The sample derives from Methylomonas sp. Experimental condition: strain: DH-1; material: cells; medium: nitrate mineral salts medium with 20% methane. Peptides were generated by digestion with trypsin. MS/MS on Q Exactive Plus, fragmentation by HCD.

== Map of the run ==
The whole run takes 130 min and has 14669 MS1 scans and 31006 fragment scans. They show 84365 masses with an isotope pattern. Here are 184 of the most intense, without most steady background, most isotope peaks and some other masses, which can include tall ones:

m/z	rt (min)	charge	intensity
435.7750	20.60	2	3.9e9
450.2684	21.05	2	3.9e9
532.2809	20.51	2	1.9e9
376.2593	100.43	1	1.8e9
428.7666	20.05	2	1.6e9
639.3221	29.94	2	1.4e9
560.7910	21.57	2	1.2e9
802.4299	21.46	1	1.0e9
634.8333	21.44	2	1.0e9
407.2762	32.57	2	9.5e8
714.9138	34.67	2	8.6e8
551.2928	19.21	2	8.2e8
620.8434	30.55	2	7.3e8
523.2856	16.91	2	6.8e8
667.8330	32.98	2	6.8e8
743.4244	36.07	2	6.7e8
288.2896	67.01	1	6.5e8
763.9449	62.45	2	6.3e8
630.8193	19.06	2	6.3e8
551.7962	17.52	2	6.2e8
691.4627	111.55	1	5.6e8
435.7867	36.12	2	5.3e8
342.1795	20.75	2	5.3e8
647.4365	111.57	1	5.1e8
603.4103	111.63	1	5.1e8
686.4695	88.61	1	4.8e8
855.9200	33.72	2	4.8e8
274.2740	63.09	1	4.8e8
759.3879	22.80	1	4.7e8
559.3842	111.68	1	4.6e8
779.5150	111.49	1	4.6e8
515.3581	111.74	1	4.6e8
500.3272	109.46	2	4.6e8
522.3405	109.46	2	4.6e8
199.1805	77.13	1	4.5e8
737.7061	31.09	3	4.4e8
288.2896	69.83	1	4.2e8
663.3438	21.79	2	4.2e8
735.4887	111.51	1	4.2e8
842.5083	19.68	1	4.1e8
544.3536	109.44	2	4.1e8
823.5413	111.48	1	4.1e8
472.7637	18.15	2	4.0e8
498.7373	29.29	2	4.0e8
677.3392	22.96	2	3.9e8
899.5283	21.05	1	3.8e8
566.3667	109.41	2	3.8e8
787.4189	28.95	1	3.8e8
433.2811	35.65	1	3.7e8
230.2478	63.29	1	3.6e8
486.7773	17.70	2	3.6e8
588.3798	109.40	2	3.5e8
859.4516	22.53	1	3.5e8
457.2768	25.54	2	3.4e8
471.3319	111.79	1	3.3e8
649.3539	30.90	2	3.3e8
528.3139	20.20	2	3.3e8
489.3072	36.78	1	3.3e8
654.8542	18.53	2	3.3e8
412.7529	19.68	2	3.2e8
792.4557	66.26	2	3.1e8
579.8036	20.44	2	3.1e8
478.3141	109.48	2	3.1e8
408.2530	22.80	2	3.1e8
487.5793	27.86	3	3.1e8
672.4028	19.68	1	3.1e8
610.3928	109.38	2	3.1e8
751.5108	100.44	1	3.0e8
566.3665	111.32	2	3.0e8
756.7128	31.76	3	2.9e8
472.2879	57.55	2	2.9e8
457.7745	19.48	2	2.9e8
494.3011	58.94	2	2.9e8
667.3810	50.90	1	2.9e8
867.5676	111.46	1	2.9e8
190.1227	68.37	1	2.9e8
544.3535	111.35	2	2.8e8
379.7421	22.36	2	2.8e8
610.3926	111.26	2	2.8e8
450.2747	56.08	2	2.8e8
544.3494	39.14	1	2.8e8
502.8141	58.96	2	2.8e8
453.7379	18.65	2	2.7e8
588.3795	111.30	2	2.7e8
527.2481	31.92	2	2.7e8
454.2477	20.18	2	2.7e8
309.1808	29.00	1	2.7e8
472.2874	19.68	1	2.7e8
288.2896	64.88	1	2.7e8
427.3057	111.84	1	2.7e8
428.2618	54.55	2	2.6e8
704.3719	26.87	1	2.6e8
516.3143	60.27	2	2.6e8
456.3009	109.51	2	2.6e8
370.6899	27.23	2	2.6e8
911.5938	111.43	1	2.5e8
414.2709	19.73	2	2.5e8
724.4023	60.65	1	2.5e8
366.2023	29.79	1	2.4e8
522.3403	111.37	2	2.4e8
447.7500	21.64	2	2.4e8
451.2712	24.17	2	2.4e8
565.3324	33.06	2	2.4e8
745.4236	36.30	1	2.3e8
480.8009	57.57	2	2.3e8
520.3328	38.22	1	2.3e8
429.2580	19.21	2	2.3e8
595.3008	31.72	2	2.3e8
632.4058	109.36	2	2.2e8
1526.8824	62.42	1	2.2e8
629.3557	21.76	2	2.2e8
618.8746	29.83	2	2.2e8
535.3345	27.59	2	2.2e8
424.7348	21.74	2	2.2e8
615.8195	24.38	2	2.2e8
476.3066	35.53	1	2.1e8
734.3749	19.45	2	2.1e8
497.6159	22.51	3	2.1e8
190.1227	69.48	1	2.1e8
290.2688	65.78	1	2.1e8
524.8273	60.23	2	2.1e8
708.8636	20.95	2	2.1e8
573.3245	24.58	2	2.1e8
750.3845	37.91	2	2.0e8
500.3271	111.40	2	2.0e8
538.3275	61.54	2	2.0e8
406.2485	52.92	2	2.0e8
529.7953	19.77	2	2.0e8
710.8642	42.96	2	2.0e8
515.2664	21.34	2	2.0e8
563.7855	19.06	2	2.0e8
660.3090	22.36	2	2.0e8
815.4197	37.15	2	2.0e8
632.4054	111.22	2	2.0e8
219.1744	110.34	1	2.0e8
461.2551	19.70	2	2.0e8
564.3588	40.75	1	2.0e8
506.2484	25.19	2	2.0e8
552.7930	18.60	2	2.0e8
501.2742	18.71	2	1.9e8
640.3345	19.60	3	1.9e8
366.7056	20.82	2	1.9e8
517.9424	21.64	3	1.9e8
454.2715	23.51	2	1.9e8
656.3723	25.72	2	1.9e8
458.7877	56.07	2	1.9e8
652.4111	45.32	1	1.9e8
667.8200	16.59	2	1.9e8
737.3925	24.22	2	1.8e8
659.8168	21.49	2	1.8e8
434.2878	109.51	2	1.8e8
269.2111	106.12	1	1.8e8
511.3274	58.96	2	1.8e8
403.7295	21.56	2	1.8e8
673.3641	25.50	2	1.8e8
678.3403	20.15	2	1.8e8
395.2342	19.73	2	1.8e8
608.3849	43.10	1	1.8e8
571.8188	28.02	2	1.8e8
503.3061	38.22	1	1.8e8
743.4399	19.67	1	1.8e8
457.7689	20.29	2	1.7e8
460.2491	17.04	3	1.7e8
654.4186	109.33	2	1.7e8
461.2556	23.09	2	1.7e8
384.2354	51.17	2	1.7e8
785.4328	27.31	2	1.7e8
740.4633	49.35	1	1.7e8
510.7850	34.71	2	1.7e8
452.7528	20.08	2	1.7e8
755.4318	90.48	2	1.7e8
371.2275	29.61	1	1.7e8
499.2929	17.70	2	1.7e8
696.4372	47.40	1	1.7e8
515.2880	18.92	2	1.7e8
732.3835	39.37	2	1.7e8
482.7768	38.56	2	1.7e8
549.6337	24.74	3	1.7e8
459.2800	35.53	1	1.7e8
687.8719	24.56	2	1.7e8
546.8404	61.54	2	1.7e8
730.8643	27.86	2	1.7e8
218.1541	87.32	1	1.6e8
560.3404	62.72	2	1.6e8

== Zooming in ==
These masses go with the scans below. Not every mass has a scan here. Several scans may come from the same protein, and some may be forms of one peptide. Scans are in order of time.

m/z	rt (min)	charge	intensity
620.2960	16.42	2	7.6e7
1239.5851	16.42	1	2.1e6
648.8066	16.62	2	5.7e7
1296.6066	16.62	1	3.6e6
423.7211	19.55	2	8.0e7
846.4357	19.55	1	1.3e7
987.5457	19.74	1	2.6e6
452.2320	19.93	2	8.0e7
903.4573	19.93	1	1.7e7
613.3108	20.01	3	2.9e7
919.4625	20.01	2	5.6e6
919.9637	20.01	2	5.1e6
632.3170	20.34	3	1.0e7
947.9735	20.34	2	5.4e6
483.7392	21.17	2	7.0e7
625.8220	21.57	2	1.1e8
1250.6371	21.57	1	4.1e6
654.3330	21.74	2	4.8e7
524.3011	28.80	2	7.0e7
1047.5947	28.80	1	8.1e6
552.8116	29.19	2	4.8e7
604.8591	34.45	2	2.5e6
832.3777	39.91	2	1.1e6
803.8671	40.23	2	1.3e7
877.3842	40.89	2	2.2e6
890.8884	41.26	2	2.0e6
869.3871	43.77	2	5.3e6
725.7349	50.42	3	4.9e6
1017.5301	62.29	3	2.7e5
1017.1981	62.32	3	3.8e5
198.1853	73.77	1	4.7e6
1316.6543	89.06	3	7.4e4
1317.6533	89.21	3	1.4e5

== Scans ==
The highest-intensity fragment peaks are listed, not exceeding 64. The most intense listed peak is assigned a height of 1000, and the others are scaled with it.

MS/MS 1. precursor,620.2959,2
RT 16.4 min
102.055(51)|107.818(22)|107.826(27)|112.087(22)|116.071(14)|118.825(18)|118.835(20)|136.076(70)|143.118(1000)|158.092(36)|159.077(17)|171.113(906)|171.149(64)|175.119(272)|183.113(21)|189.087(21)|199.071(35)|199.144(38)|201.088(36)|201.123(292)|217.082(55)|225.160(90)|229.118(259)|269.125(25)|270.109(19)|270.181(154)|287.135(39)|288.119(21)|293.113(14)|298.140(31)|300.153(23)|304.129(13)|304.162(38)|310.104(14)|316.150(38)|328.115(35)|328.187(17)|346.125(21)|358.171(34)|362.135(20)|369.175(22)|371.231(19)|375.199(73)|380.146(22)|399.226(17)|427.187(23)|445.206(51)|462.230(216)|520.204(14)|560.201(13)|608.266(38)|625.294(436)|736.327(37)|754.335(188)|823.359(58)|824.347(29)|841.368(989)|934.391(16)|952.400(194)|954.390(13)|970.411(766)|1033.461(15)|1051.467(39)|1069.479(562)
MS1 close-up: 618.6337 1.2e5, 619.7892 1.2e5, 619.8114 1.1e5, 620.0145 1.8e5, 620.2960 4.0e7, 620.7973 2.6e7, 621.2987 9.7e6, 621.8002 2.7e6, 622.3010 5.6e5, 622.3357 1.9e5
Peak annotations: imm. E (102.055), imm. R-NH3 (112.087), imm. Y (136.076), a2 (143.118), y1-NH3 (158.092), int(SA) (159.077), b2 (171.113), int(VV-CO) (171.149), y1 (175.119), int(ES-CO) (189.087), int(ES-H2O) (199.071), int(VV) (199.144), int(AE) (201.088), int(VE-CO) (201.123), int(ES) (217.082), int(VE) (229.118), int(SAE-H2O) (270.109), b3 (270.181), y2-NH3 (287.135), int(SAE) (288.119), int(EY) (293.113), int(VES-H2O) (298.140), y2 (304.162), int(VES) (316.150), int(ESE-H2O) (328.115), int(VVE) (328.187), int(ESE) (346.125), y3-NH3 (358.171), int(SEY-H2O) (362.135), a4 (371.231), y3 (375.199), int(SEY) (380.146), b4 (399.226), y4-NH3 (445.206), y4 (462.230), y5-NH3 (608.266), y5 (625.294), y6-H2O (736.327), y6 (754.335), y7-H2O (823.359), y7-NH3 (824.347), y7 (841.368), y8-H2O (952.400), y8 (970.411), y9-H2O (1051.467), y9 (1069.479)
First choice: AVVESEYSAER
Certainty: 99%
From: 30S ribosomal protein S1 (rpsA, A0A177N734, Methylomonas koyamae)

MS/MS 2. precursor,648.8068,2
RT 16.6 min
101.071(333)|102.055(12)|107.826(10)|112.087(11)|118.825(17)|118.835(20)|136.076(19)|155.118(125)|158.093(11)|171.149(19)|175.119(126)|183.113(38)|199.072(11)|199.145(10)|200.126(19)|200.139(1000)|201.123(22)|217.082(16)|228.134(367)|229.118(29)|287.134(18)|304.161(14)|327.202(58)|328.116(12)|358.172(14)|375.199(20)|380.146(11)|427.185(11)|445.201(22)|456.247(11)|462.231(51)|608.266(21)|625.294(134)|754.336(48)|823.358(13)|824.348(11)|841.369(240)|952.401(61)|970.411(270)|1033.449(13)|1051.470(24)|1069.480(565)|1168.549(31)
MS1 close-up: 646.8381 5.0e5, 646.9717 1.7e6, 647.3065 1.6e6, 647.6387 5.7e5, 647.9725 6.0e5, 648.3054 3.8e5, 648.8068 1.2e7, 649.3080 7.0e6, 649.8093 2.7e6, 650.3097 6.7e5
Compared with scan 1, the neutral mass is about 57.02 Da heavier. Recurring here: scan 1's y2, y3, y4, y5, y6, y7, y8 and y9. Moved by the same mass: scan 1's b2 to 228.134, b3 to 327.202, b4 to 456.247.
Peak annotations: a1 (101.071), imm. E (102.055), imm. R-NH3 (112.087), imm. Y (136.076), y1-NH3 (158.093), int(VV-CO) (171.149), y1 (175.119), int(ES-H2O) (199.072), int(VV) (199.145), a2 (200.139), int(VE-CO) (201.123), int(ES) (217.082), b2 (228.134), int(VE) (229.118), y2-NH3 (287.134), y2 (304.161), b3 (327.202), y3-NH3 (358.172), y3 (375.199), int(SEY) (380.146), y4-NH3 (445.201), b4 (456.247), y4 (462.231), y5-NH3 (608.266), y5 (625.294), y6 (754.336), y7-H2O (823.358), y7-NH3 (824.348), y7 (841.369), y8-H2O (952.401), y8 (970.411), y9-H2O (1051.470), y9 (1069.480), y10 (1168.549)
First choice: [+57.0215]-AVVESEYSAER
Certainty: 85%
Alternatives: none of these (15%)
From: 30S ribosomal protein S1 (rpsA, A0A177N734, Methylomonas koyamae)

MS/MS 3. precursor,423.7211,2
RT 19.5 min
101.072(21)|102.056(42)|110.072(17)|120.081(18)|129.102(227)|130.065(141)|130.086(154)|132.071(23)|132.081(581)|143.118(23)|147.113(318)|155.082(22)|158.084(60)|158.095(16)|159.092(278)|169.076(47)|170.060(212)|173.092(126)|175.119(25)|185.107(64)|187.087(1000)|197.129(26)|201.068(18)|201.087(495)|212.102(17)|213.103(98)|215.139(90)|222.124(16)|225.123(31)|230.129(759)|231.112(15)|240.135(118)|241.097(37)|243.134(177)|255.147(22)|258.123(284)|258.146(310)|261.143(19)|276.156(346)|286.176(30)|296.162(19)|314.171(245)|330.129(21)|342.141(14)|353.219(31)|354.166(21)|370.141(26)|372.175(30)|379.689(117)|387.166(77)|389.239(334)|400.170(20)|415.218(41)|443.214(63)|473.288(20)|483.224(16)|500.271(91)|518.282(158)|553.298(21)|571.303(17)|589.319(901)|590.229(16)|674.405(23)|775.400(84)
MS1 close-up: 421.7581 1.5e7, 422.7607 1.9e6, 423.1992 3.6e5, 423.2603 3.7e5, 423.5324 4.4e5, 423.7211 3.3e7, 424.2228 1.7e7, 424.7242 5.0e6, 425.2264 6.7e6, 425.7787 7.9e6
Peak annotations: imm. E (102.056), y1-H2O (129.102), y1-NH3 (130.086), y1 (147.113), imm. W (159.092), int(AE-CO) (173.092), int(AE) (201.087), int(EL-CO) (215.139), int(EL-H2O) (225.123), a2 (230.129), int(EL) (243.134), b2 (258.123), y2-H2O (258.146), y2 (276.156), int(AEL-H2O) (296.162), int(AEL) (314.171), int(ELE-H2O) (354.166), int(ELE) (372.175), y6-NH3^2+ (379.689), int(WAE) (387.166), y3 (389.239), int(AELE) (443.214), y4-H2O (500.271), y4 (518.282), y5-H2O (571.303), y5 (589.319), y6 (775.400)
First choice: AWAELEK
Certainty: 99%
From: 30S ribosomal protein S1 (rpsA, A0A177N734, Methylomonas koyamae)

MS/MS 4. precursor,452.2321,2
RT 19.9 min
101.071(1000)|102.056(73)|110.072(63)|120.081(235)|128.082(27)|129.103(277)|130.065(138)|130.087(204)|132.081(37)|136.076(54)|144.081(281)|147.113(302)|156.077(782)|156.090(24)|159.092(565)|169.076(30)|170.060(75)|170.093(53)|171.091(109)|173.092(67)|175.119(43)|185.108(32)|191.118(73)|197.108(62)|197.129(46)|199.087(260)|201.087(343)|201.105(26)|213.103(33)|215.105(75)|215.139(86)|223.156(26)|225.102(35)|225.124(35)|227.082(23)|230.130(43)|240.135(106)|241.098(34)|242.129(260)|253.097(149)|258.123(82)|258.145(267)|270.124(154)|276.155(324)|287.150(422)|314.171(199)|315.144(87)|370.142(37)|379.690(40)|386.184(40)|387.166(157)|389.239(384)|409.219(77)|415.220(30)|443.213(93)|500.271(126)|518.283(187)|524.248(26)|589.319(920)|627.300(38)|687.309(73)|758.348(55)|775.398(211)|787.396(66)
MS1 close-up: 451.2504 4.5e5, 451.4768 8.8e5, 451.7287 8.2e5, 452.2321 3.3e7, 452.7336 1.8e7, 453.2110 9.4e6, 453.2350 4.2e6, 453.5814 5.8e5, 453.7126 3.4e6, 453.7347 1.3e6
Compared with scan 3, the neutral mass is about 57.02 Da heavier. Shared peaks include that scan's y1, y2, y3, y4, y5 and y6. Shifted by that mass: scan 3's b2 to 315.144.
Peak annotations: a1 (101.071), imm. E (102.056), y1-H2O (129.103), y1-NH3 (130.087), y1 (147.113), imm. W (159.092), int(AE-CO) (173.092), int(AE) (201.087), int(WA-CO) (230.130), int(WA) (258.123), y2-H2O (258.145), y2 (276.155), a2 (287.150), int(AEL) (314.171), b2 (315.144), y6-NH3^2+ (379.690), b3 (386.184), int(WAE) (387.166), y3 (389.239), int(AELE) (443.213), y4-H2O (500.271), y4 (518.283), y5 (589.319), y6 (775.398)
First choice: [+57.0215]-AWAELEK
Certainty: 90%
From: 30S ribosomal protein S1 (rpsA, A0A177N734, Methylomonas koyamae)

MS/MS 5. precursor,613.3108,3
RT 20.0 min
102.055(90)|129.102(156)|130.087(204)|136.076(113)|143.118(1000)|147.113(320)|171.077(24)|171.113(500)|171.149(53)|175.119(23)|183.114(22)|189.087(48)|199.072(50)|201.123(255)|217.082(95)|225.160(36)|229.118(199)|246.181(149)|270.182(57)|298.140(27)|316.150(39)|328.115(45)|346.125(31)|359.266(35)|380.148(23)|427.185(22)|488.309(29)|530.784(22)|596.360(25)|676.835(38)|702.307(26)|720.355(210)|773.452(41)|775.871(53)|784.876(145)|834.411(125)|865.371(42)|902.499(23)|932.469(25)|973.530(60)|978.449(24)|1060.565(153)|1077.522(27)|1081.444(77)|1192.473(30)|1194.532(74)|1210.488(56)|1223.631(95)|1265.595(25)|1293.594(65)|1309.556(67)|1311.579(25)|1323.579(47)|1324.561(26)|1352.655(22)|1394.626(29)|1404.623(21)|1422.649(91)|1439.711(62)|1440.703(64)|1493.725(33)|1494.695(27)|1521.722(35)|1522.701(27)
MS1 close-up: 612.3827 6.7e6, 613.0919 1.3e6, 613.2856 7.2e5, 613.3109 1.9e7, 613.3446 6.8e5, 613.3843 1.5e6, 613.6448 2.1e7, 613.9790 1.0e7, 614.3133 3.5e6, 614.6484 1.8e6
Compared with scan 1, the neutral mass is about 598.33 Da heavier. Recurring here: that scan's b2 and b3. Shifted by that mass: scan 1's y1 to 773.452 (y6 here), y2 to 902.499 (y7 here), y3 to 973.530 (y8 here), y4 to 1060.565 (y9 here), y5 to 1223.631 (y10 here).
Peak annotations: imm. E (102.055), y1-H2O (129.102), y1-NH3 (130.087), imm. Y (136.076), a2 (143.118), y1 (147.113), b2 (171.113), int(ES-CO) (189.087), int(ES-H2O) (199.072), int(VE-CO) (201.123), int(ES) (217.082), int(VE) (229.118), y2 (246.181), b3 (270.182), int(VES-H2O) (298.140), int(VES) (316.150), int(ESE-H2O) (328.115), int(ESE) (346.125), y3 (359.266), int(SEY) (380.148), y4 (488.309), y9^2+ (530.784), y11^2+ (676.835), y12^2+ (720.355), y6 (773.452), y13-H2O^2+ (775.871), y13^2+ (784.876), y14^2+ (834.411), y7 (902.499), y8 (973.530), y9 (1060.565), y10 (1223.631), y12 (1439.711), y12 13C (1440.703)
First choice: AVVESEYSAEREELVK
Certainty: 99%
From: 30S ribosomal protein S1 (rpsA, A0A177N734, Methylomonas koyamae)

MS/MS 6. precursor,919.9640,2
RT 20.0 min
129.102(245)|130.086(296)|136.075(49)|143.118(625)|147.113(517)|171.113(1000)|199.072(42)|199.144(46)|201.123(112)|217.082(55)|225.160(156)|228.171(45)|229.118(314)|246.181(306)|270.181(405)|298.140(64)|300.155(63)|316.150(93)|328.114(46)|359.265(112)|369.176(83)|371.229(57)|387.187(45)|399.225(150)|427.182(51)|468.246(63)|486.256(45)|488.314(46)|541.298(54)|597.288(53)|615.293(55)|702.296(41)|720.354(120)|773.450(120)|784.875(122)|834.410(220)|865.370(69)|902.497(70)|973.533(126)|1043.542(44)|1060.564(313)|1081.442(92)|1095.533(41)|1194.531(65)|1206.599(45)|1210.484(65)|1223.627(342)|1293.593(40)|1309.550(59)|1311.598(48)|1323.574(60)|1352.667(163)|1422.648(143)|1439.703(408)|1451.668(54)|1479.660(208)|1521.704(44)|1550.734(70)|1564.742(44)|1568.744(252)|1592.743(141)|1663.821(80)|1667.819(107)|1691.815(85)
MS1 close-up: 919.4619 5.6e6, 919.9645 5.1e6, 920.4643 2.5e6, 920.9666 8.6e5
Peak annotations: y1-H2O (129.102), y1-NH3 (130.086), imm. Y (136.075), a2 (143.118), y1 (147.113), b2 (171.113), int(ES-H2O) (199.072), int(VV) (199.144), int(VE-CO) (201.123), int(ES) (217.082), y2-H2O (228.171), int(VE) (229.118), y2 (246.181), b3 (270.181), int(VES-H2O) (298.140), int(VES) (316.150), y3 (359.265), a4 (371.229), b4 (399.225), b5-H2O (468.246), b5 (486.256), b6-H2O (597.288), b6 (615.293), y12^2+ (720.354), y6 (773.450), y13^2+ (784.875), y14^2+ (834.410), y7 (902.497), y8 (973.533), y9-NH3 (1043.542), y9 (1060.564), y10-NH3 (1206.599), y10 (1223.627), y11 (1352.667), y12 (1439.703), a13 (1451.668), b13 (1479.660), y13-H2O (1550.734), a14 (1564.742), y13 (1568.744), b14 (1592.743), a15 (1663.821), y14 (1667.819), b15 (1691.815)
First choice: AVVESEYSAEREELVK isolated at M+1
Certainty: 99%
From: 30S ribosomal protein S1 (rpsA, A0A177N734, Methylomonas koyamae)

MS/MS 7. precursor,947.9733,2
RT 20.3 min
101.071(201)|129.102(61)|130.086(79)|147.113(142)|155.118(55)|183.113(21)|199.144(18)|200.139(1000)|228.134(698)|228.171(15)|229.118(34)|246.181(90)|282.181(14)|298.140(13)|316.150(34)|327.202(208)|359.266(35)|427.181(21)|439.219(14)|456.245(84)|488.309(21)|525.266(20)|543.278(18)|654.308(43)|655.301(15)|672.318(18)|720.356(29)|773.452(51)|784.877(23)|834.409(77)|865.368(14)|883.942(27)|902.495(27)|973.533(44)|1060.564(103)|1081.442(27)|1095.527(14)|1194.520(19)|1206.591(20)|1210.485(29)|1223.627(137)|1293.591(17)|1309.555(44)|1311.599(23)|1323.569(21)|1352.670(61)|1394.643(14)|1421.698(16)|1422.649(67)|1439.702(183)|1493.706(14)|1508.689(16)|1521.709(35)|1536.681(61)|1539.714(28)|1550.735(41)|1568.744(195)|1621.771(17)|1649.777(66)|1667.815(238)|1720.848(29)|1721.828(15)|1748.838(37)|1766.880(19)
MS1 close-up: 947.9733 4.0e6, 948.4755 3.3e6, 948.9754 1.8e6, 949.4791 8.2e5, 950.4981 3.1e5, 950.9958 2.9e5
Against scan 5, this peptide measures about 57.02 Da heavier. The peaks in common include that scan's y7, y8, y9, y10, y12, y12^2+, y13^2+ and y14^2+. Moved by the same mass: that scan's b2 to 228.134, b3 to 327.202.
Peak annotations: a1 (101.071), y1-H2O (129.102), y1-NH3 (130.086), y1 (147.113), int(VV) (199.144), a2 (200.139), b2 (228.134), y2-H2O (228.171), int(VE) (229.118), y2 (246.181), int(VES-H2O) (298.140), int(VES) (316.150), b3 (327.202), y3 (359.266), b4 (456.245), y4 (488.309), b5-H2O (525.266), b5 (543.278), b6-H2O (654.308), b6 (672.318), y12^2+ (720.356), y6 (773.452), y13^2+ (784.877), y14^2+ (834.409), y15^2+ (883.942), y7 (902.495), y8 (973.533), y9 (1060.564), y10-NH3 (1206.591), y10 (1223.627), y11 (1352.670), y12-H2O (1421.698), y12 (1439.702), a13 (1508.689), b13 (1536.681), y13-H2O (1550.735), y13 (1568.744), a14 (1621.771), b14 (1649.777), y14 (1667.815), a15 (1720.848), b15 (1748.838), y15 (1766.880)
First choice: [+57.0215]-AVVESEYSAEREELVK
Certainty: 85%
Alternatives: none of these (15%)
From: 30S ribosomal protein S1 (rpsA, A0A177N734, Methylomonas koyamae)

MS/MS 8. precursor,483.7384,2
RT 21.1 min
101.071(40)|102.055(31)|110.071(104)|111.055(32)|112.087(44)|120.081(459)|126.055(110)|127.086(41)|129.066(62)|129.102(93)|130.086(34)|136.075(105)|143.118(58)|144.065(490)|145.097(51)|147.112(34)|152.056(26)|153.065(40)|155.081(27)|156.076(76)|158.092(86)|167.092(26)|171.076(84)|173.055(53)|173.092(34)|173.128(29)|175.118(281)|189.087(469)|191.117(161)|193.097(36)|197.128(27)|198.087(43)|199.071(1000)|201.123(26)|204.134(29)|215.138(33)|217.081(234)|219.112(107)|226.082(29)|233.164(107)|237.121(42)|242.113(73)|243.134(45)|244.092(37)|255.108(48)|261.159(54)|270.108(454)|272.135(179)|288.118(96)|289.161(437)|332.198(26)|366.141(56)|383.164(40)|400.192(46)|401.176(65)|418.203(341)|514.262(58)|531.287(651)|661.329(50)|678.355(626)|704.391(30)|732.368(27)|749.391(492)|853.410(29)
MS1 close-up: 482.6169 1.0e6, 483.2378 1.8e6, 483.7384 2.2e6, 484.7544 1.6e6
Peak annotations: imm. E (102.055), imm. R-NH3 (112.087), imm. F (120.081), int(TA-CO) (145.097), int(TA-H2O) (155.081), y1-NH3 (158.092), int(TA) (173.092), y1 (175.118), a2 (189.087), int(AF-CO) (191.117), b2-H2O (199.071), int(LE-CO) (215.138), b2 (217.081), int(AF) (219.112), int(EN-H2O) (226.082), int(FL-CO) (233.164), int(LE) (243.134), int(EN) (244.092), int(FL) (261.159), b3-H2O (270.108), y2-NH3 (272.135), b3 (288.118), y2 (289.161), int(AFL) (332.198), y3-H2O (400.192), y3-NH3 (401.176), y3 (418.203), y4-NH3 (514.262), y4 (531.287), y5-NH3 (661.329), y5 (678.355), y6-NH3 (732.368), y6 (749.391)
First choice: DTAFLENR isolated at M+1
Certainty: 99%
From: 30S ribosomal protein S1 (rpsA, A0A177N734, Methylomonas koyamae)

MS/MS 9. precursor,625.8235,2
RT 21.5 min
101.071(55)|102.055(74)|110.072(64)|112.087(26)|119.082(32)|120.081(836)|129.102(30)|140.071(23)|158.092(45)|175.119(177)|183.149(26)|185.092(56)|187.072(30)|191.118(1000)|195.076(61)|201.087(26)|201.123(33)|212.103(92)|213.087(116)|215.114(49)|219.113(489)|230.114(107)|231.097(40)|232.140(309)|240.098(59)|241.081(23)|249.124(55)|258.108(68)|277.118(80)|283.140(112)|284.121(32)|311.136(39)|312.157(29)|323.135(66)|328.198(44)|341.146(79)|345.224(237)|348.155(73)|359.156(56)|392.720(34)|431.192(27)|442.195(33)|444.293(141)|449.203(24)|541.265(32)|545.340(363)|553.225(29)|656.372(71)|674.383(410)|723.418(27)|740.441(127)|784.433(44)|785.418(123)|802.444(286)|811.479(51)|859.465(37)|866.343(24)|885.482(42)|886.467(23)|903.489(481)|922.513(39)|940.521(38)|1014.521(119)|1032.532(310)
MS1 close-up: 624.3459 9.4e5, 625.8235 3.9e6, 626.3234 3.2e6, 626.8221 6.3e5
Peak annotations: imm. Q (101.071), imm. E (102.055), imm. R-NH3 (112.087), imm. F (120.081), y1-NH3 (158.092), y1 (175.119), a2 (191.118), int(TV) (201.123), int(TQ-H2O) (212.103), int(ET-H2O) (213.087), y2-NH3 (215.114), b2 (219.113), int(TQ) (230.114), int(ET) (231.097), y2 (232.140), int(QE-H2O) (240.098), int(FE-CO) (249.124), int(QE) (258.108), int(FE) (277.118), y3-NH3 (328.198), int(ETQ-H2O) (341.146), y3 (345.224), b3 (348.155), int(ETQ) (359.156), y7-H2O^2+ (392.720), b4-H2O (431.192), y4 (444.293), b4 (449.203), y5 (545.340), y6-H2O (656.372), y6 (674.383), y7-H2O (784.433), y7-NH3 (785.418), y7 (802.444), y8-H2O (885.482), y8-NH3 (886.467), y8 (903.489), y9-H2O (1014.521), y9 (1032.532)
First choice: AFETQETVIGR
Certainty: 90%

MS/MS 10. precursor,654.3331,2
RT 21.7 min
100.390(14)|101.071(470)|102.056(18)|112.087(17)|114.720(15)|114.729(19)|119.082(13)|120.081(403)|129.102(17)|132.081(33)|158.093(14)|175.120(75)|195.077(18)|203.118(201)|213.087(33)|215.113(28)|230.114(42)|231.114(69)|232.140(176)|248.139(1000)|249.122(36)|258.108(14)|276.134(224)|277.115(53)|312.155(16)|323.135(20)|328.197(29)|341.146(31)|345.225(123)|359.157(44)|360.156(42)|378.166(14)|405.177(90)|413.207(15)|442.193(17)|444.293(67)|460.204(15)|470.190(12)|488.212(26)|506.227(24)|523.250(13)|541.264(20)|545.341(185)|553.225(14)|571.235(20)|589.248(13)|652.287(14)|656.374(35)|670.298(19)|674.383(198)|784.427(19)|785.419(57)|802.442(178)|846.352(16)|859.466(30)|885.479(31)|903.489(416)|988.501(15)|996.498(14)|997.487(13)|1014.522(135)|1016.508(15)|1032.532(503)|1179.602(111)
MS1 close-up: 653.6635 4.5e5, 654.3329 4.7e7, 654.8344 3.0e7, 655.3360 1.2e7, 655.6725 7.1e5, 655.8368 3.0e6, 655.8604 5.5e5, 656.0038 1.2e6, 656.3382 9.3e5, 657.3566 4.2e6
Peak annotations: a1 (101.071), imm. E (102.056), imm. R-NH3 (112.087), imm. F (120.081), y1-NH3 (158.093), y1 (175.120), y2-NH3 (215.113), int(TQ) (230.114), y2 (232.140), a2 (248.139), int(QE) (258.108), b2 (276.134), int(ETQ-H2O) (341.146), int(ETQ) (359.157), int(FET-H2O) (360.156), int(FET) (378.166), b3 (405.177), y4 (444.293), int(TQET) (460.204), b4-H2O (488.212), b4 (506.227), y5 (545.341), y6-H2O (656.374), y6 (674.383), y7-H2O (784.427), y7-NH3 (785.419), y7 (802.442), y8-H2O (885.479), y8 (903.489), y9-H2O (1014.522), y9 (1032.532), y10 (1179.602)
First choice: [+57.0215]-AFETQETIVGR
Certainty: 75%
Alternatives: [+57.0215]-AFETQETVIGR (10%); none of these (15%)
Two adjacent residues could be the other way round.
From: a variant or close relative of 30S ribosomal protein S1 (rpsA, A0A177N734, Methylomonas koyamae), if the peptide is right

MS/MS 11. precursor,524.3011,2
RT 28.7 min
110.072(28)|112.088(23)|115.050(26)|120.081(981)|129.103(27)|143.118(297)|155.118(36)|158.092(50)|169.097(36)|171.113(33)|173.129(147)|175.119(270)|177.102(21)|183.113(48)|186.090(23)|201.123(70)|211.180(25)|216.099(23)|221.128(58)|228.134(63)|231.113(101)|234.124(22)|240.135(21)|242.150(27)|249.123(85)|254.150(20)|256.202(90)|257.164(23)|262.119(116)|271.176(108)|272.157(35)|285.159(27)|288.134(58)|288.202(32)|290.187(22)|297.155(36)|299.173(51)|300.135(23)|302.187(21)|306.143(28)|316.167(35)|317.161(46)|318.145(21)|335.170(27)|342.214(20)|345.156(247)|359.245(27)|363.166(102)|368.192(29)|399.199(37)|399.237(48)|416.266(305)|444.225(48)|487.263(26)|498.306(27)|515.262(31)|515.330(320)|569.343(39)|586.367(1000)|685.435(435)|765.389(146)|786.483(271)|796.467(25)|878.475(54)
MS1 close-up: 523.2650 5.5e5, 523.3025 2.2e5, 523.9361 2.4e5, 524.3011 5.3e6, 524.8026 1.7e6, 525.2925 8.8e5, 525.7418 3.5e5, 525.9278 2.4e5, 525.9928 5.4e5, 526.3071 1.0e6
Peak annotations: imm. R-NH3 (112.088), b2 (115.050), imm. F (120.081), int(VA-CO) (143.118), y1-NH3 (158.092), int(VA) (171.113), int(TV-CO) (173.129), y1 (175.119), int(TV-H2O) (183.113), int(TV) (201.123), int(FT-CO) (221.128), int(AVG) (228.134), int(FT-H2O) (231.113), a3 (234.124), int(GAL) (242.150), int(FT) (249.123), b3 (262.119), y2-NH3 (271.176), int(GFT-H2O) (288.134), y2 (288.202), int(AVGA) (299.173), int(GFT) (306.143), a4 (335.170), y3-NH3 (342.214), b4-H2O (345.156), b4 (363.166), y4-NH3 (399.237), y4 (416.266), b5-H2O (444.225), y5-NH3 (498.306), b6-H2O (515.262), y5 (515.330), y6-NH3 (569.343), y6 (586.367), y7 (685.435), y8 (786.483)
First choice: GGFTVAVGALR
Certainty: 99%
From: 30S ribosomal protein S1 (rpsA, A0A177N734, Methylomonas koyamae)

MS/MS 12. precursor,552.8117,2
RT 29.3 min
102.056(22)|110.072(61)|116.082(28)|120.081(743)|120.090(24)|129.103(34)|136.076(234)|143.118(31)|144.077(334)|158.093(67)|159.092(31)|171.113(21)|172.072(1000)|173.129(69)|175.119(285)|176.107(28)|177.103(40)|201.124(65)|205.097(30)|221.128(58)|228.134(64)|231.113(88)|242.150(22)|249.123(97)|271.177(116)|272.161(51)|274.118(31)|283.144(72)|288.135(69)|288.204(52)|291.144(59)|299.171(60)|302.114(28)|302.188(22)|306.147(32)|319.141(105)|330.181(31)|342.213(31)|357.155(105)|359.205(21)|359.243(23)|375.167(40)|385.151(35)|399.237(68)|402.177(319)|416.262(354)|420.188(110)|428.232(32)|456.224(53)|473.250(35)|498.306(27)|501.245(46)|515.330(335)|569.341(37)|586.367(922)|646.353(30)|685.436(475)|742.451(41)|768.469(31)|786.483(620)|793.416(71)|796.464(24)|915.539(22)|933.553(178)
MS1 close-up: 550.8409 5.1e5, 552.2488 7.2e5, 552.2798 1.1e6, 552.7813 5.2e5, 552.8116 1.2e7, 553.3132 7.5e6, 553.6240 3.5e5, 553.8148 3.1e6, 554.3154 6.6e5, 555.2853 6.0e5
Against scan 11, the neutral mass is about 57.02 Da heavier. Shared peaks include that scan's y1, y2, y4, y5, y6, y7 and y8. Shifted by that mass: that scan's b2 to 172.072, b3 to 319.141, b4 to 420.188.
Peak annotations: imm. F (120.081), int(VA-CO) (143.118), a2 (144.077), y1-NH3 (158.093), int(VA) (171.113), b2 (172.072), int(TV-CO) (173.129), y1 (175.119), int(GF-CO) (177.103), int(TV) (201.124), int(GF) (205.097), int(FT-CO) (221.128), int(AVG) (228.134), int(FT-H2O) (231.113), int(GAL) (242.150), int(FT) (249.123), y2-NH3 (271.177), int(TVA) (272.161), int(GFT-H2O) (288.135), y2 (288.204), a3 (291.144), int(AVGA) (299.171), int(GFT) (306.147), b3 (319.141), y3-NH3 (342.213), y3 (359.243), y4-NH3 (399.237), b4-H2O (402.177), y4 (416.262), b4 (420.188), y5-NH3 (498.306), b5-H2O (501.245), y5 (515.330), y6-NH3 (569.341), y6 (586.367), y7 (685.436), y8-H2O (768.469), y8 (786.483), y9-H2O (915.539), y9 (933.553)
First choice: [+57.0215]-GGFTVAVGALR
Certainty: 70%
Alternatives: none of these (30%)
From: 30S ribosomal protein S1 (rpsA, A0A177N734, Methylomonas koyamae), if the peptide is right

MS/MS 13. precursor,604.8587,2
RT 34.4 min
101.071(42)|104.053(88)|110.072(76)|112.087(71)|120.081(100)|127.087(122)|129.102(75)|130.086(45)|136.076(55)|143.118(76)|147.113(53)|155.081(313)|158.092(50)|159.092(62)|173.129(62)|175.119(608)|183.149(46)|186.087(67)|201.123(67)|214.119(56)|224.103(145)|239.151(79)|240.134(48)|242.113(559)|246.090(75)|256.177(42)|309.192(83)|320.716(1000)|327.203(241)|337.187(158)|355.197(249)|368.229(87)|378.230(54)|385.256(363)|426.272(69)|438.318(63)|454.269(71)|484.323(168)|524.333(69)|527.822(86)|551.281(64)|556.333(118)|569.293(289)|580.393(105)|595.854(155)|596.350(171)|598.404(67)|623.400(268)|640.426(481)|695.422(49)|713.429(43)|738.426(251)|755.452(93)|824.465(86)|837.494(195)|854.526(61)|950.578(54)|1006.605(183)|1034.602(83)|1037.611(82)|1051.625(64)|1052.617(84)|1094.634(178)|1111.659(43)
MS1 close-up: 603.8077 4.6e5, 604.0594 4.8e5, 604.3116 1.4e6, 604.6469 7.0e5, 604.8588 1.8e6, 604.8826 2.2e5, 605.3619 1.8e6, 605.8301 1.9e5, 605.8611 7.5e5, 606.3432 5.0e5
Peak annotations: imm. R-NH3 (112.087), a2 (127.087), b2 (155.081), y1-NH3 (158.092), int(SL-CO) (173.129), y1 (175.119), int(SL) (201.123), a3 (214.119), b3-H2O (224.103), b3 (242.113), int(VR) (256.177), y5^2+ (320.716), a4 (327.203), b4-H2O (337.187), b4 (355.197), y3-NH3 (368.229), y6^2+ (378.230), y3 (385.256), a5 (426.272), b5 (454.269), y4-NH3 (524.333), y9^2+ (527.822), b6-H2O (551.281), y10^2+ (556.333), b6 (569.293), prec-H2O^2+ (595.854), prec-NH3^2+ (596.350), y5-NH3 (623.400), y5 (640.426), y6-NH3 (738.426), y6 (755.452), b8 (824.465), y7-NH3 (837.494), y7 (854.526), y8-NH3 (950.578), a10 (1006.605), b10 (1034.602), y9-NH3 (1037.611), y10-NH3 (1094.634), y10 (1111.659)
First choice: PGSLVDVRPIR
Certainty: 99%
From: 30S ribosomal protein S1 (rpsA, A0A177N734, Methylomonas koyamae)

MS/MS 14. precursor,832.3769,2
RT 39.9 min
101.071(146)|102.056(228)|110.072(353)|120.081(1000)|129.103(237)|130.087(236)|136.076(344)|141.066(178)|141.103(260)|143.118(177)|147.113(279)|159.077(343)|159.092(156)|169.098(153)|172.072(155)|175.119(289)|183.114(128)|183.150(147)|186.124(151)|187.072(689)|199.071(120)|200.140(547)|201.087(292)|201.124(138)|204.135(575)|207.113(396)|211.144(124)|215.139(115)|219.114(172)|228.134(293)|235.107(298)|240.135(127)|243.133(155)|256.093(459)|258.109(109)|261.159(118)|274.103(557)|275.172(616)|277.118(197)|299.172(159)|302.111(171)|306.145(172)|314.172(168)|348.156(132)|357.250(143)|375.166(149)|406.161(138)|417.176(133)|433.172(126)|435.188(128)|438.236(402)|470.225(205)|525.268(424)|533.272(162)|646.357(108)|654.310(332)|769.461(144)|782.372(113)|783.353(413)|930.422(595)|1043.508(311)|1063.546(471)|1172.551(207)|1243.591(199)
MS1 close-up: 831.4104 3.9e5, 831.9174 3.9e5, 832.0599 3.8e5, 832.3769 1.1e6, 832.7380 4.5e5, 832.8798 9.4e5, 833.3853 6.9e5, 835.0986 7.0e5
Peak annotations: nothing assigned
First choice: none found

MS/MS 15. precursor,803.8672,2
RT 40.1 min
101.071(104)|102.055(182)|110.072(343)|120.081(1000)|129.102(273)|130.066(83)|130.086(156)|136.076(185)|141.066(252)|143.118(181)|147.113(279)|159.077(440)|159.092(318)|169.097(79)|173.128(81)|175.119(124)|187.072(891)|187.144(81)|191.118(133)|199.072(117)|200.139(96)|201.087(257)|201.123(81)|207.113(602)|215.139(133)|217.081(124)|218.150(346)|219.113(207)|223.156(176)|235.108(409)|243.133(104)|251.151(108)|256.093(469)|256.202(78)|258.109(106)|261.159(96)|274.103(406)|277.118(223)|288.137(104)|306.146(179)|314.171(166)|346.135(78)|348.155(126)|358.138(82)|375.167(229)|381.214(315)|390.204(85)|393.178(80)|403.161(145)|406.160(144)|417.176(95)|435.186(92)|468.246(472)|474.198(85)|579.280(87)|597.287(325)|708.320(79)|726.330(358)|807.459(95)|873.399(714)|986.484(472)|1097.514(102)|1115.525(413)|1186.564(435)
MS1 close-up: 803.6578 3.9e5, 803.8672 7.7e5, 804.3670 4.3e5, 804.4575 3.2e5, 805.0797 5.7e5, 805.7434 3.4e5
Peak annotations: imm. E (102.055), imm. F (120.081), y1-H2O (129.102), y1-NH3 (130.086), imm. Y (136.076), y1 (147.113), a2 (159.077), b2 (187.072), int(FA-CO) (191.118), int(ES-H2O) (199.072), y2-H2O (200.139), int(AE) (201.087), y2-NH3 (201.123), int(SF-CO) (207.113), int(EL-CO) (215.139), int(ES) (217.081), y2 (218.150), int(FA) (219.113), int(SF) (235.108), int(EL) (243.133), b3-H2O (256.093), int(LF) (261.159), b3 (274.103), int(FE) (277.118), int(SFA) (306.146), int(AEL) (314.171), int(FAE) (348.155), y3 (381.214), int(ELF) (390.204), b4-H2O (403.161), int(FEE) (406.160), int(ESFA) (435.186), y4 (468.246), b5-H2O (474.198), y5-H2O (579.280), y5 (597.287), y6-H2O (708.320), y6 (726.330), y7 (873.399), y8 (986.484), y9-H2O (1097.514), y9 (1115.525), y10 (1186.564)
First choice: GESFAELFEESYAK
Certainty: 99%
From: 30S ribosomal protein S1 (rpsA, A0A177N734, Methylomonas koyamae)

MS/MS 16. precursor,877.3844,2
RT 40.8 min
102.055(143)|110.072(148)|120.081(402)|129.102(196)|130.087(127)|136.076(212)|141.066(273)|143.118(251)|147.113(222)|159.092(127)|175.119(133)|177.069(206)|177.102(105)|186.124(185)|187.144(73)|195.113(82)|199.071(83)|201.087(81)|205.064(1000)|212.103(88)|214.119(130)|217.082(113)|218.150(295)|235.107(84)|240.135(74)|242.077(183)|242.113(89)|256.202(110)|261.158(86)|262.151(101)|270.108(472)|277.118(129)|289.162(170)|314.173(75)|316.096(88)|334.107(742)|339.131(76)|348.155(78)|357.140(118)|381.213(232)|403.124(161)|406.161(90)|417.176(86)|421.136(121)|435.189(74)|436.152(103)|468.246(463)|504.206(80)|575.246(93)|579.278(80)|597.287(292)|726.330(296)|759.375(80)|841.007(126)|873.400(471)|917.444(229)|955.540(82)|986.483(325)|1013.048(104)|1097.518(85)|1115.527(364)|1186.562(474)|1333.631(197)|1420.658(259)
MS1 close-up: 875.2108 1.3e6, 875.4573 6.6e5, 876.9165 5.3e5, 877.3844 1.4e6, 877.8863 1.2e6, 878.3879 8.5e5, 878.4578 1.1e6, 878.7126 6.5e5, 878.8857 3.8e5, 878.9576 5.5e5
Compared with scan 15, the neutral mass is about 147.03 Da heavier. The peaks in common include scan 15's y3, y4, y5, y6, y7, y8, y9 and y10. Moved by the same mass: scan 15's b2 to 334.107 (b3 here), b3 to 421.136 (b4 here).
Peak annotations: imm. E (102.055), imm. F (120.081), y1-H2O (129.102), y1-NH3 (130.087), imm. Y (136.076), b2-CH4SO (141.066), y1 (147.113), a2 (177.069), int(ES-H2O) (199.071), int(AE) (201.087), b2 (205.064), int(ES) (217.082), y2 (218.150), int(SF) (235.107), int(LF) (261.158), b3-CH4SO (270.108), int(FE) (277.118), int(AEL) (314.173), b3-H2O (316.096), b3 (334.107), int(FAE) (348.155), b4-CH4SO (357.140), y3 (381.213), b4-H2O (403.124), int(FEE) (406.161), b4 (421.136), int(ESFA) (435.189), y4 (468.246), b5-CH4SO (504.206), b6-CH4SO (575.246), y5-H2O (579.278), y5 (597.287), y6 (726.330), y7 (873.400), y8 (986.483), y9-H2O (1097.518), y9 (1115.527), y10 (1186.562), y11 (1333.631), y12 (1420.658)
First choice: M[+15.9949]GESFAELFEESYAK
Certainty: 99%
From: 30S ribosomal protein S1 (rpsA, A0A177N734, Methylomonas koyamae)

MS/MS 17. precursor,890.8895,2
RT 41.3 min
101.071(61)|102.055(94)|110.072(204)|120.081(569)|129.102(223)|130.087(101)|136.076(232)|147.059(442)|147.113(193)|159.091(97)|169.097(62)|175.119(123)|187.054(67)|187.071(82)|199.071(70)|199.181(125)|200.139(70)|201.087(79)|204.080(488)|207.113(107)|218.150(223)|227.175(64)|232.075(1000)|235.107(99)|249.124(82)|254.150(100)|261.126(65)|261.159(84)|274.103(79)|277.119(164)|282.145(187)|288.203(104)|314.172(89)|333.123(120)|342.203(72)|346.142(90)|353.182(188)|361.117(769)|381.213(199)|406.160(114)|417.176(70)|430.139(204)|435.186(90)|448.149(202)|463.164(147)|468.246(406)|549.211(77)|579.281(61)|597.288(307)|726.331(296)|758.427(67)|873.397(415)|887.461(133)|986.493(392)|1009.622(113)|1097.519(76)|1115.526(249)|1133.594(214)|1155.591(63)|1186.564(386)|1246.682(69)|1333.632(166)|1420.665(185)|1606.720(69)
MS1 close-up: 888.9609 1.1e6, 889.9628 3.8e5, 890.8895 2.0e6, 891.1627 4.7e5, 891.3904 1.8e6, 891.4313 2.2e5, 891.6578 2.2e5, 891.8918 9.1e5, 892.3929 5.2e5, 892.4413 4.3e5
Relative to scan 16, the neutral mass is about 27.01 Da heavier. Recurring here: scan 16's y4, y5, y6, y7, y9, y10, y11 and y12. Shifted by that mass: that scan's b2 to 232.075, b3 to 361.117, b4 to 448.149.
Peak annotations: imm. E (102.055), imm. F (120.081), y1-H2O (129.102), y1-NH3 (130.087), imm. Y (136.076), a1 (147.059), y1 (147.113), int(GE) (187.071), y2-H2O (200.139), int(AE) (201.087), a2 (204.080), int(SF-CO) (207.113), y2 (218.150), b2 (232.075), int(SF) (235.107), int(FE-CO) (249.124), int(LF) (261.159), int(GES) (274.103), int(FE) (277.119), int(AEL) (314.172), a3 (333.123), b3 (361.117), y3 (381.213), int(FEE) (406.160), b4-H2O (430.139), int(ESFA) (435.186), b4 (448.149), y4 (468.246), y5-H2O (579.281), y5 (597.288), y6 (726.331), y7 (873.397), y9-H2O (1097.519), y9 (1115.526), y10 (1186.564), y11 (1333.632), y12 (1420.665), y14 (1606.720)
First choice: [+43.0058]-MGESFAELFEESYAK
Certainty: 85%
Alternatives: none of these (15%)
From: 30S ribosomal protein S1 (rpsA, A0A177N734, Methylomonas koyamae)

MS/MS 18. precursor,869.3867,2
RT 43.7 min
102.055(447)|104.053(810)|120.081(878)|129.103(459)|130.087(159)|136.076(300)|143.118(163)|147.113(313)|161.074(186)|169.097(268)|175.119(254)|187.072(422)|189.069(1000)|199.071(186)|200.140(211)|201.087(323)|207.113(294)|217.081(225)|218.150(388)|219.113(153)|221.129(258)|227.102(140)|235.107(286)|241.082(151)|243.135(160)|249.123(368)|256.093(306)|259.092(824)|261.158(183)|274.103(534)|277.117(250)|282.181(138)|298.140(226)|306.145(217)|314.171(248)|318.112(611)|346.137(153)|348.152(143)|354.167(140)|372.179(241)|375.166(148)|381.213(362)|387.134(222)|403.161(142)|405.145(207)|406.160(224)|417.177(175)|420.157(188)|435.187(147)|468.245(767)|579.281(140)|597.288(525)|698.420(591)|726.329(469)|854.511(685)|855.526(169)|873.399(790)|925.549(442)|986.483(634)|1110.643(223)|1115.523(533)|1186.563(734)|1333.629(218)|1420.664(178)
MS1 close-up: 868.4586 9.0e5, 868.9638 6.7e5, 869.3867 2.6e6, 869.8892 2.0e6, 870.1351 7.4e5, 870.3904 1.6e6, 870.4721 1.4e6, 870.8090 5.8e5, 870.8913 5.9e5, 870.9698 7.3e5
Compared with scan 16, this peptide measures about 16.00 Da lighter. The peaks in common include scan 16's y5, y6, y7, y8, y9, y10, y11 and y12. Shifted by that mass: that scan's b2 to 189.069, b3 to 318.112, b4 to 405.145.
Peak annotations: imm. E (102.055), imm. M (104.053), imm. F (120.081), y1-H2O (129.103), y1-NH3 (130.087), imm. Y (136.076), y1 (147.113), a2 (161.074), int(GE) (187.072), b2 (189.069), int(ES-H2O) (199.071), y2-H2O (200.140), int(AE) (201.087), int(SF-CO) (207.113), int(ES) (217.081), y2 (218.150), int(FA) (219.113), int(SF) (235.107), int(EE-H2O) (241.082), int(EL) (243.135), int(FE-CO) (249.123), int(GES-H2O) (256.093), int(EE) (259.092), int(LF) (261.158), int(GES) (274.103), int(FE) (277.117), int(SFA) (306.145), int(AEL) (314.171), b3 (318.112), y3 (381.213), b4-H2O (387.134), b4 (405.145), int(FEE) (406.160), int(ESFA) (435.187), y4 (468.245), y5-H2O (579.281), y5 (597.288), y6 (726.329), y7 (873.399), y8 (986.483), y9 (1115.523), y10 (1186.563), y11 (1333.629), y12 (1420.664)
First choice: MGESFAELFEESYAK
Certainty: 99%
From: 30S ribosomal protein S1 (rpsA, A0A177N734, Methylomonas koyamae)

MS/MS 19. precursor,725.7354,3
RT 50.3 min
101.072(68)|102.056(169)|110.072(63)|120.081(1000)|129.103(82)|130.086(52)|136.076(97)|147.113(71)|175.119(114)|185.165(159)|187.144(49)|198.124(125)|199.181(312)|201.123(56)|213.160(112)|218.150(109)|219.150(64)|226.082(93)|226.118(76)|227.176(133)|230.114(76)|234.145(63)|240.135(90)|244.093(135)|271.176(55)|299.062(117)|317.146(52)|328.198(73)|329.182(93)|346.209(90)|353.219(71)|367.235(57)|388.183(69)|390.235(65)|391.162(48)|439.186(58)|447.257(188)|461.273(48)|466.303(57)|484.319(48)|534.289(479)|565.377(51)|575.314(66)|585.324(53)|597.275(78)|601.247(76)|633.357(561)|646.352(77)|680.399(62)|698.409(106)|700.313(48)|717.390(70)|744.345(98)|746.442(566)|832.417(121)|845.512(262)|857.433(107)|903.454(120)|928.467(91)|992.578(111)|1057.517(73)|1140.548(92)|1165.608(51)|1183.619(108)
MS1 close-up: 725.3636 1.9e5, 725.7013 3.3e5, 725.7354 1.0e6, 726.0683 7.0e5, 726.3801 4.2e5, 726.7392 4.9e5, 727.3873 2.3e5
Peak annotations: imm. Q (101.072), imm. E (102.056), imm. F (120.081), y1-H2O (129.103), y1-NH3 (130.086), y1 (147.113), int(VI-CO) (185.165), a2 (199.181), y2-NH3 (201.123), int(VI) (213.160), y2 (218.150), int(EN-H2O) (226.082), b2 (227.176), int(TQ) (230.114), int(EN) (244.093), int(STQ) (317.146), y3-H2O (328.198), y3-NH3 (329.182), y3 (346.209), b4-H2O (367.235), int(STQA) (388.183), int(NEF) (391.162), y4 (447.257), b5-H2O (466.303), y5 (534.289), b6-H2O (565.377), y6 (633.357), b7-H2O (680.399), b7 (698.409), y7 (746.442), y8 (845.512), y9 (992.578), b11-H2O (1165.608), b11 (1183.619)
First choice: LIGTVVDIENEFVIVSTQAK
Certainty: 99%
From: 30S ribosomal protein S1 (rpsA, A0A177N734, Methylomonas koyamae)

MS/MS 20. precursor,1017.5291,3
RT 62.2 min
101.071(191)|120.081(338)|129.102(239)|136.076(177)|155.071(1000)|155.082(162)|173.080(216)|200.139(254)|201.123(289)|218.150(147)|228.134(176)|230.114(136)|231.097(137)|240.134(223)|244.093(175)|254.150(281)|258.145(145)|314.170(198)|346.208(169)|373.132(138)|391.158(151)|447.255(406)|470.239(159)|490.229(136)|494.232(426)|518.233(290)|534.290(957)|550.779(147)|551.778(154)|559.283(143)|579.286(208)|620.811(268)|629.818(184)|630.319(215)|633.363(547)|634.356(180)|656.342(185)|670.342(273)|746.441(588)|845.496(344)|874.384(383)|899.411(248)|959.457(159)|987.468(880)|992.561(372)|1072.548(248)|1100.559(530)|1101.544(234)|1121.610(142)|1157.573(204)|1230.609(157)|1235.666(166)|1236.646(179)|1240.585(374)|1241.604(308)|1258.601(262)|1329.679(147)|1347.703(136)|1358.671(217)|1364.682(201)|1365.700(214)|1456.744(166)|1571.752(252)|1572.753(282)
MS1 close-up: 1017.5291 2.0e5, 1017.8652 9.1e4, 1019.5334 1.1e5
Peak annotations: imm. Q (101.071), imm. F (120.081), y1-H2O (129.102), int(PG) (155.082), y2-H2O (200.139), y2-NH3 (201.123), y2 (218.150), int(TQ) (230.114), b2 (231.097), int(GTV-H2O) (240.134), int(EN) (244.093), int(GTV) (258.145), int(VVD) (314.170), y3 (346.208), int(ENE) (373.132), int(NEF) (391.158), y4 (447.255), int(PGAML) (470.239), int(NEFV) (490.229), b9^2+ (494.232), b4 (518.233), y5 (534.290), b10^2+ (550.779), b11^2+ (579.286), b12-H2O^2+ (620.811), b12^2+ (629.818), b12^2+ 13C (630.319), y6 (633.363), b13-H2O^2+ (670.342), y7 (746.441), y8 (845.496), b8 (874.384), b9 (987.468), y9 (992.561), b10 (1100.559), y10 (1121.610), b11 (1157.573), y11 (1235.666), b12-H2O (1240.585), b12-NH3 (1241.604), b12 (1258.601), y12-NH3 (1347.703), y12 (1364.682), b14 (1456.744), b15 (1571.752), b15 13C (1572.753)
First choice: TEMRPGAMLIGTVVDIENEFVIVSTQAK isolated at M+2
Certainty: 85%
Alternatives: TEMRPGAMLIGTVVDIEN[+0.9840]EFVIVSTQAK isolated at M+1 (15%)
The 1 Da shift has two readings: isotope or deamidation.
From: 30S ribosomal protein S1 (rpsA, A0A177N734, Methylomonas koyamae)

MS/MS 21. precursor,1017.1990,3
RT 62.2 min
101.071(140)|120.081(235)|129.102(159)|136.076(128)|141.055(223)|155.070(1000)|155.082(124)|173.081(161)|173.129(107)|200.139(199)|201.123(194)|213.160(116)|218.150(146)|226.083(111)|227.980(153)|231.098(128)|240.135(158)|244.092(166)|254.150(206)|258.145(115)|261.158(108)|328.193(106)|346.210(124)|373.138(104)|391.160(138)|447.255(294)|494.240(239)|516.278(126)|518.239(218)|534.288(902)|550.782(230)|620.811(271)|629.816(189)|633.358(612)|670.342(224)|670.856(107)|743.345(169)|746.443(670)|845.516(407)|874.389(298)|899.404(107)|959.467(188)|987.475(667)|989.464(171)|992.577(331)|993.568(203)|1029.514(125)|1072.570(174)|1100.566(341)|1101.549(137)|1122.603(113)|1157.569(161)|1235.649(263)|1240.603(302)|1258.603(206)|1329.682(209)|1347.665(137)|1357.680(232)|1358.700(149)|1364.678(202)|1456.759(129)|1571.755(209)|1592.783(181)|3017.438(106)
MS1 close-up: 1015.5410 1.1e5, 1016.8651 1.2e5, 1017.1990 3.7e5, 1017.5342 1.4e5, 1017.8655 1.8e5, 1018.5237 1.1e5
Peak annotations: imm. Q (101.071), imm. F (120.081), y1-H2O (129.102), int(PG) (155.082), y2-H2O (200.139), y2-NH3 (201.123), int(VI) (213.160), y2 (218.150), int(EN-H2O) (226.083), b2 (231.098), int(GTV-H2O) (240.135), int(EN) (244.092), int(GTV) (258.145), y3 (346.210), int(ENE) (373.138), int(NEF) (391.160), y4 (447.255), b9^2+ (494.240), y5-H2O (516.278), b4 (518.239), y5 (534.288), b10^2+ (550.782), b12-H2O^2+ (620.811), b12^2+ (629.816), y6 (633.358), b13-H2O^2+ (670.342), b7 (743.345), y7 (746.443), y8 (845.516), b8 (874.389), b9 (987.475), y9 (992.577), a10 (1072.570), b10 (1100.566), b11 (1157.569), y11 (1235.649), b12-H2O (1240.603), y12-NH3 (1347.665), b13 (1357.680), b14 (1456.759)
First choice: TEMRPGAMLIGTVVDIENEFVIVSTQAK isolated at M+1
Certainty: 99%
From: 30S ribosomal protein S1 (rpsA, A0A177N734, Methylomonas koyamae)

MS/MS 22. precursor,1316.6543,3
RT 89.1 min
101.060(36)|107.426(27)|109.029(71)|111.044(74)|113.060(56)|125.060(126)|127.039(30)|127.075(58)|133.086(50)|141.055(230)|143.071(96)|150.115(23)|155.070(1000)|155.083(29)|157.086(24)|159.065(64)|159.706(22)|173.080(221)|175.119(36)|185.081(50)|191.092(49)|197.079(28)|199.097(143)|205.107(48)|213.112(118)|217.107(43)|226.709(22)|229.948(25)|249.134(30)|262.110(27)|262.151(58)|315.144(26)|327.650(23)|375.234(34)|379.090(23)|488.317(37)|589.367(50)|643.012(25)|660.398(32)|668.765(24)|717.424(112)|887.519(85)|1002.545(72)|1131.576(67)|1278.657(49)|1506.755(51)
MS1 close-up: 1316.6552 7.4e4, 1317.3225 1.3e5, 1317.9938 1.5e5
Peak annotations: y1 (175.119), y2 (262.151), b2 (315.144), y3 (375.234), y4 (488.317), y5 (589.367), y6 (660.398), y7 (717.424), y9 (887.519), y10 (1002.545), y12 (1278.657), y14 (1506.755)
First choice: WQFLNADGDLEVNIGDEIEVALDLFEDGLGATLLSR
Certainty: 90%
From: 30S ribosomal protein S1 (rpsA, A0A177N734, Methylomonas koyamae)

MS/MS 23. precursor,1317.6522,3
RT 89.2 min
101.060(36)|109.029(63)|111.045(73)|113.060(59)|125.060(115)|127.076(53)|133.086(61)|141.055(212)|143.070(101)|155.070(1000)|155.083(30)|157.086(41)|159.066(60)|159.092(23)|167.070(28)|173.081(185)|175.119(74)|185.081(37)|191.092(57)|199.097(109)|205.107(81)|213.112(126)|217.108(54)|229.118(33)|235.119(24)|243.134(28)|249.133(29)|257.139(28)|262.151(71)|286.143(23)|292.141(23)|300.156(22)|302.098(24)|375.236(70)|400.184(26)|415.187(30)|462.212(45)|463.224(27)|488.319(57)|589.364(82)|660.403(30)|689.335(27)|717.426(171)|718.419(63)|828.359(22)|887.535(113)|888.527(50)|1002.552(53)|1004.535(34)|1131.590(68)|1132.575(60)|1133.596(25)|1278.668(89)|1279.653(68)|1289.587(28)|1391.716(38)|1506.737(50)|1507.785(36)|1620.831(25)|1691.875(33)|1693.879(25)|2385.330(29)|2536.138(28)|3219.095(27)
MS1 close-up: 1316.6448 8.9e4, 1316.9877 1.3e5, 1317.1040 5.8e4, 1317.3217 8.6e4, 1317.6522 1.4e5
Peak annotations: imm. W (159.092), y1 (175.119), y2 (262.151), int(EVA) (300.156), int(GDE) (302.098), y3 (375.236), b3 (462.212), y4 (488.319), y5 (589.364), y6 (660.403), b5 (689.335), y7 (717.426), y9 (887.535), y10 (1002.552), y11 (1131.590), y12 (1278.668), b11 (1289.587)
First choice: WQFLNADGDLEVN[+0.9840]IGDEIEVALDLFEDGLGATLLSR isolated at M+2
Certainty: 85%
Alternatives: none of these (15%)
From: 30S ribosomal protein S1 (rpsA, A0A177N734, Methylomonas koyamae)

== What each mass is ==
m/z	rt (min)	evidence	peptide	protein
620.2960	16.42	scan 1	AVVESEYSAER	rpsA
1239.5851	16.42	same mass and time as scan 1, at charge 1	AVVESEYSAER	rpsA
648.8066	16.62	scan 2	[+57.0215]-AVVESEYSAER	rpsA
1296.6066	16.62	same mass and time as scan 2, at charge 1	[+57.0215]-AVVESEYSAER	rpsA
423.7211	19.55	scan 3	AWAELEK	rpsA
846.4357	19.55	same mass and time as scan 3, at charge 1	AWAELEK	rpsA
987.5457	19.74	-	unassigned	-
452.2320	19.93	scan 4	[+57.0215]-AWAELEK	rpsA
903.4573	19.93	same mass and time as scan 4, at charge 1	[+57.0215]-AWAELEK	rpsA
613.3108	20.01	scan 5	AVVESEYSAEREELVK	rpsA
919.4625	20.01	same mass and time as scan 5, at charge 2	AVVESEYSAEREELVK	rpsA
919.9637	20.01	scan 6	AVVESEYSAEREELVK isolated at M+1	rpsA
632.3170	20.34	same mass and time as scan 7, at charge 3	[+57.0215]-AVVESEYSAEREELVK	rpsA
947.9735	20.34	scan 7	[+57.0215]-AVVESEYSAEREELVK	rpsA
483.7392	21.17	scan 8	DTAFLENR isolated at M+1	rpsA
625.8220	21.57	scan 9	AFETQETVIGR	-
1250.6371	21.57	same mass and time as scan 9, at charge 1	AFETQETVIGR	-
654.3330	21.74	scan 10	[+57.0215]-AFETQETIVGR (uncertain)	a variant or close relative of rpsA, if the peptide is right
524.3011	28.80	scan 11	GGFTVAVGALR	rpsA
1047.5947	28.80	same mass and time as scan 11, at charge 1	GGFTVAVGALR	rpsA
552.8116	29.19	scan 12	[+57.0215]-GGFTVAVGALR (uncertain)	rpsA, if the peptide is right
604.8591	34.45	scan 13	PGSLVDVRPIR	rpsA
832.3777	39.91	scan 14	unassigned	-
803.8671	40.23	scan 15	GESFAELFEESYAK	rpsA
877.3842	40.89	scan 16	M[+15.9949]GESFAELFEESYAK	rpsA
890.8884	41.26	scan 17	[+43.0058]-MGESFAELFEESYAK	rpsA
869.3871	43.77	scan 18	MGESFAELFEESYAK	rpsA
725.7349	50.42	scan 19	LIGTVVDIENEFVIVSTQAK	rpsA
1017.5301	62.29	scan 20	TEMRPGAMLIGTVVDIENEFVIVSTQAK isolated at M+2	rpsA
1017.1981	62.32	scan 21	TEMRPGAMLIGTVVDIENEFVIVSTQAK isolated at M+1	rpsA
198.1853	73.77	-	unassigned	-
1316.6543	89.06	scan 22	WQFLNADGDLEVNIGDEIEVALDLFEDGLGATLLSR	rpsA
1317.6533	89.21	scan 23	WQFLNADGDLEVN[+0.9840]IGDEIEVALDLFEDGLGATLLSR isolated at M+2	rpsA

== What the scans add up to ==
- Scans 1, 2, 3, 4, 5, 6, 7, 8, 11, 13, 15, 16, 17, 18, 19, 20, 21, 22 and 23: 11 peptides of 30S ribosomal protein S1 (rpsA, A0A177N734, Methylomonas koyamae). These scans cover residues 1-43, 51-86, 94-100, 118-128, 132-150 and 172-187 of its 553 residues. Scans 10 and 12 may belong here too.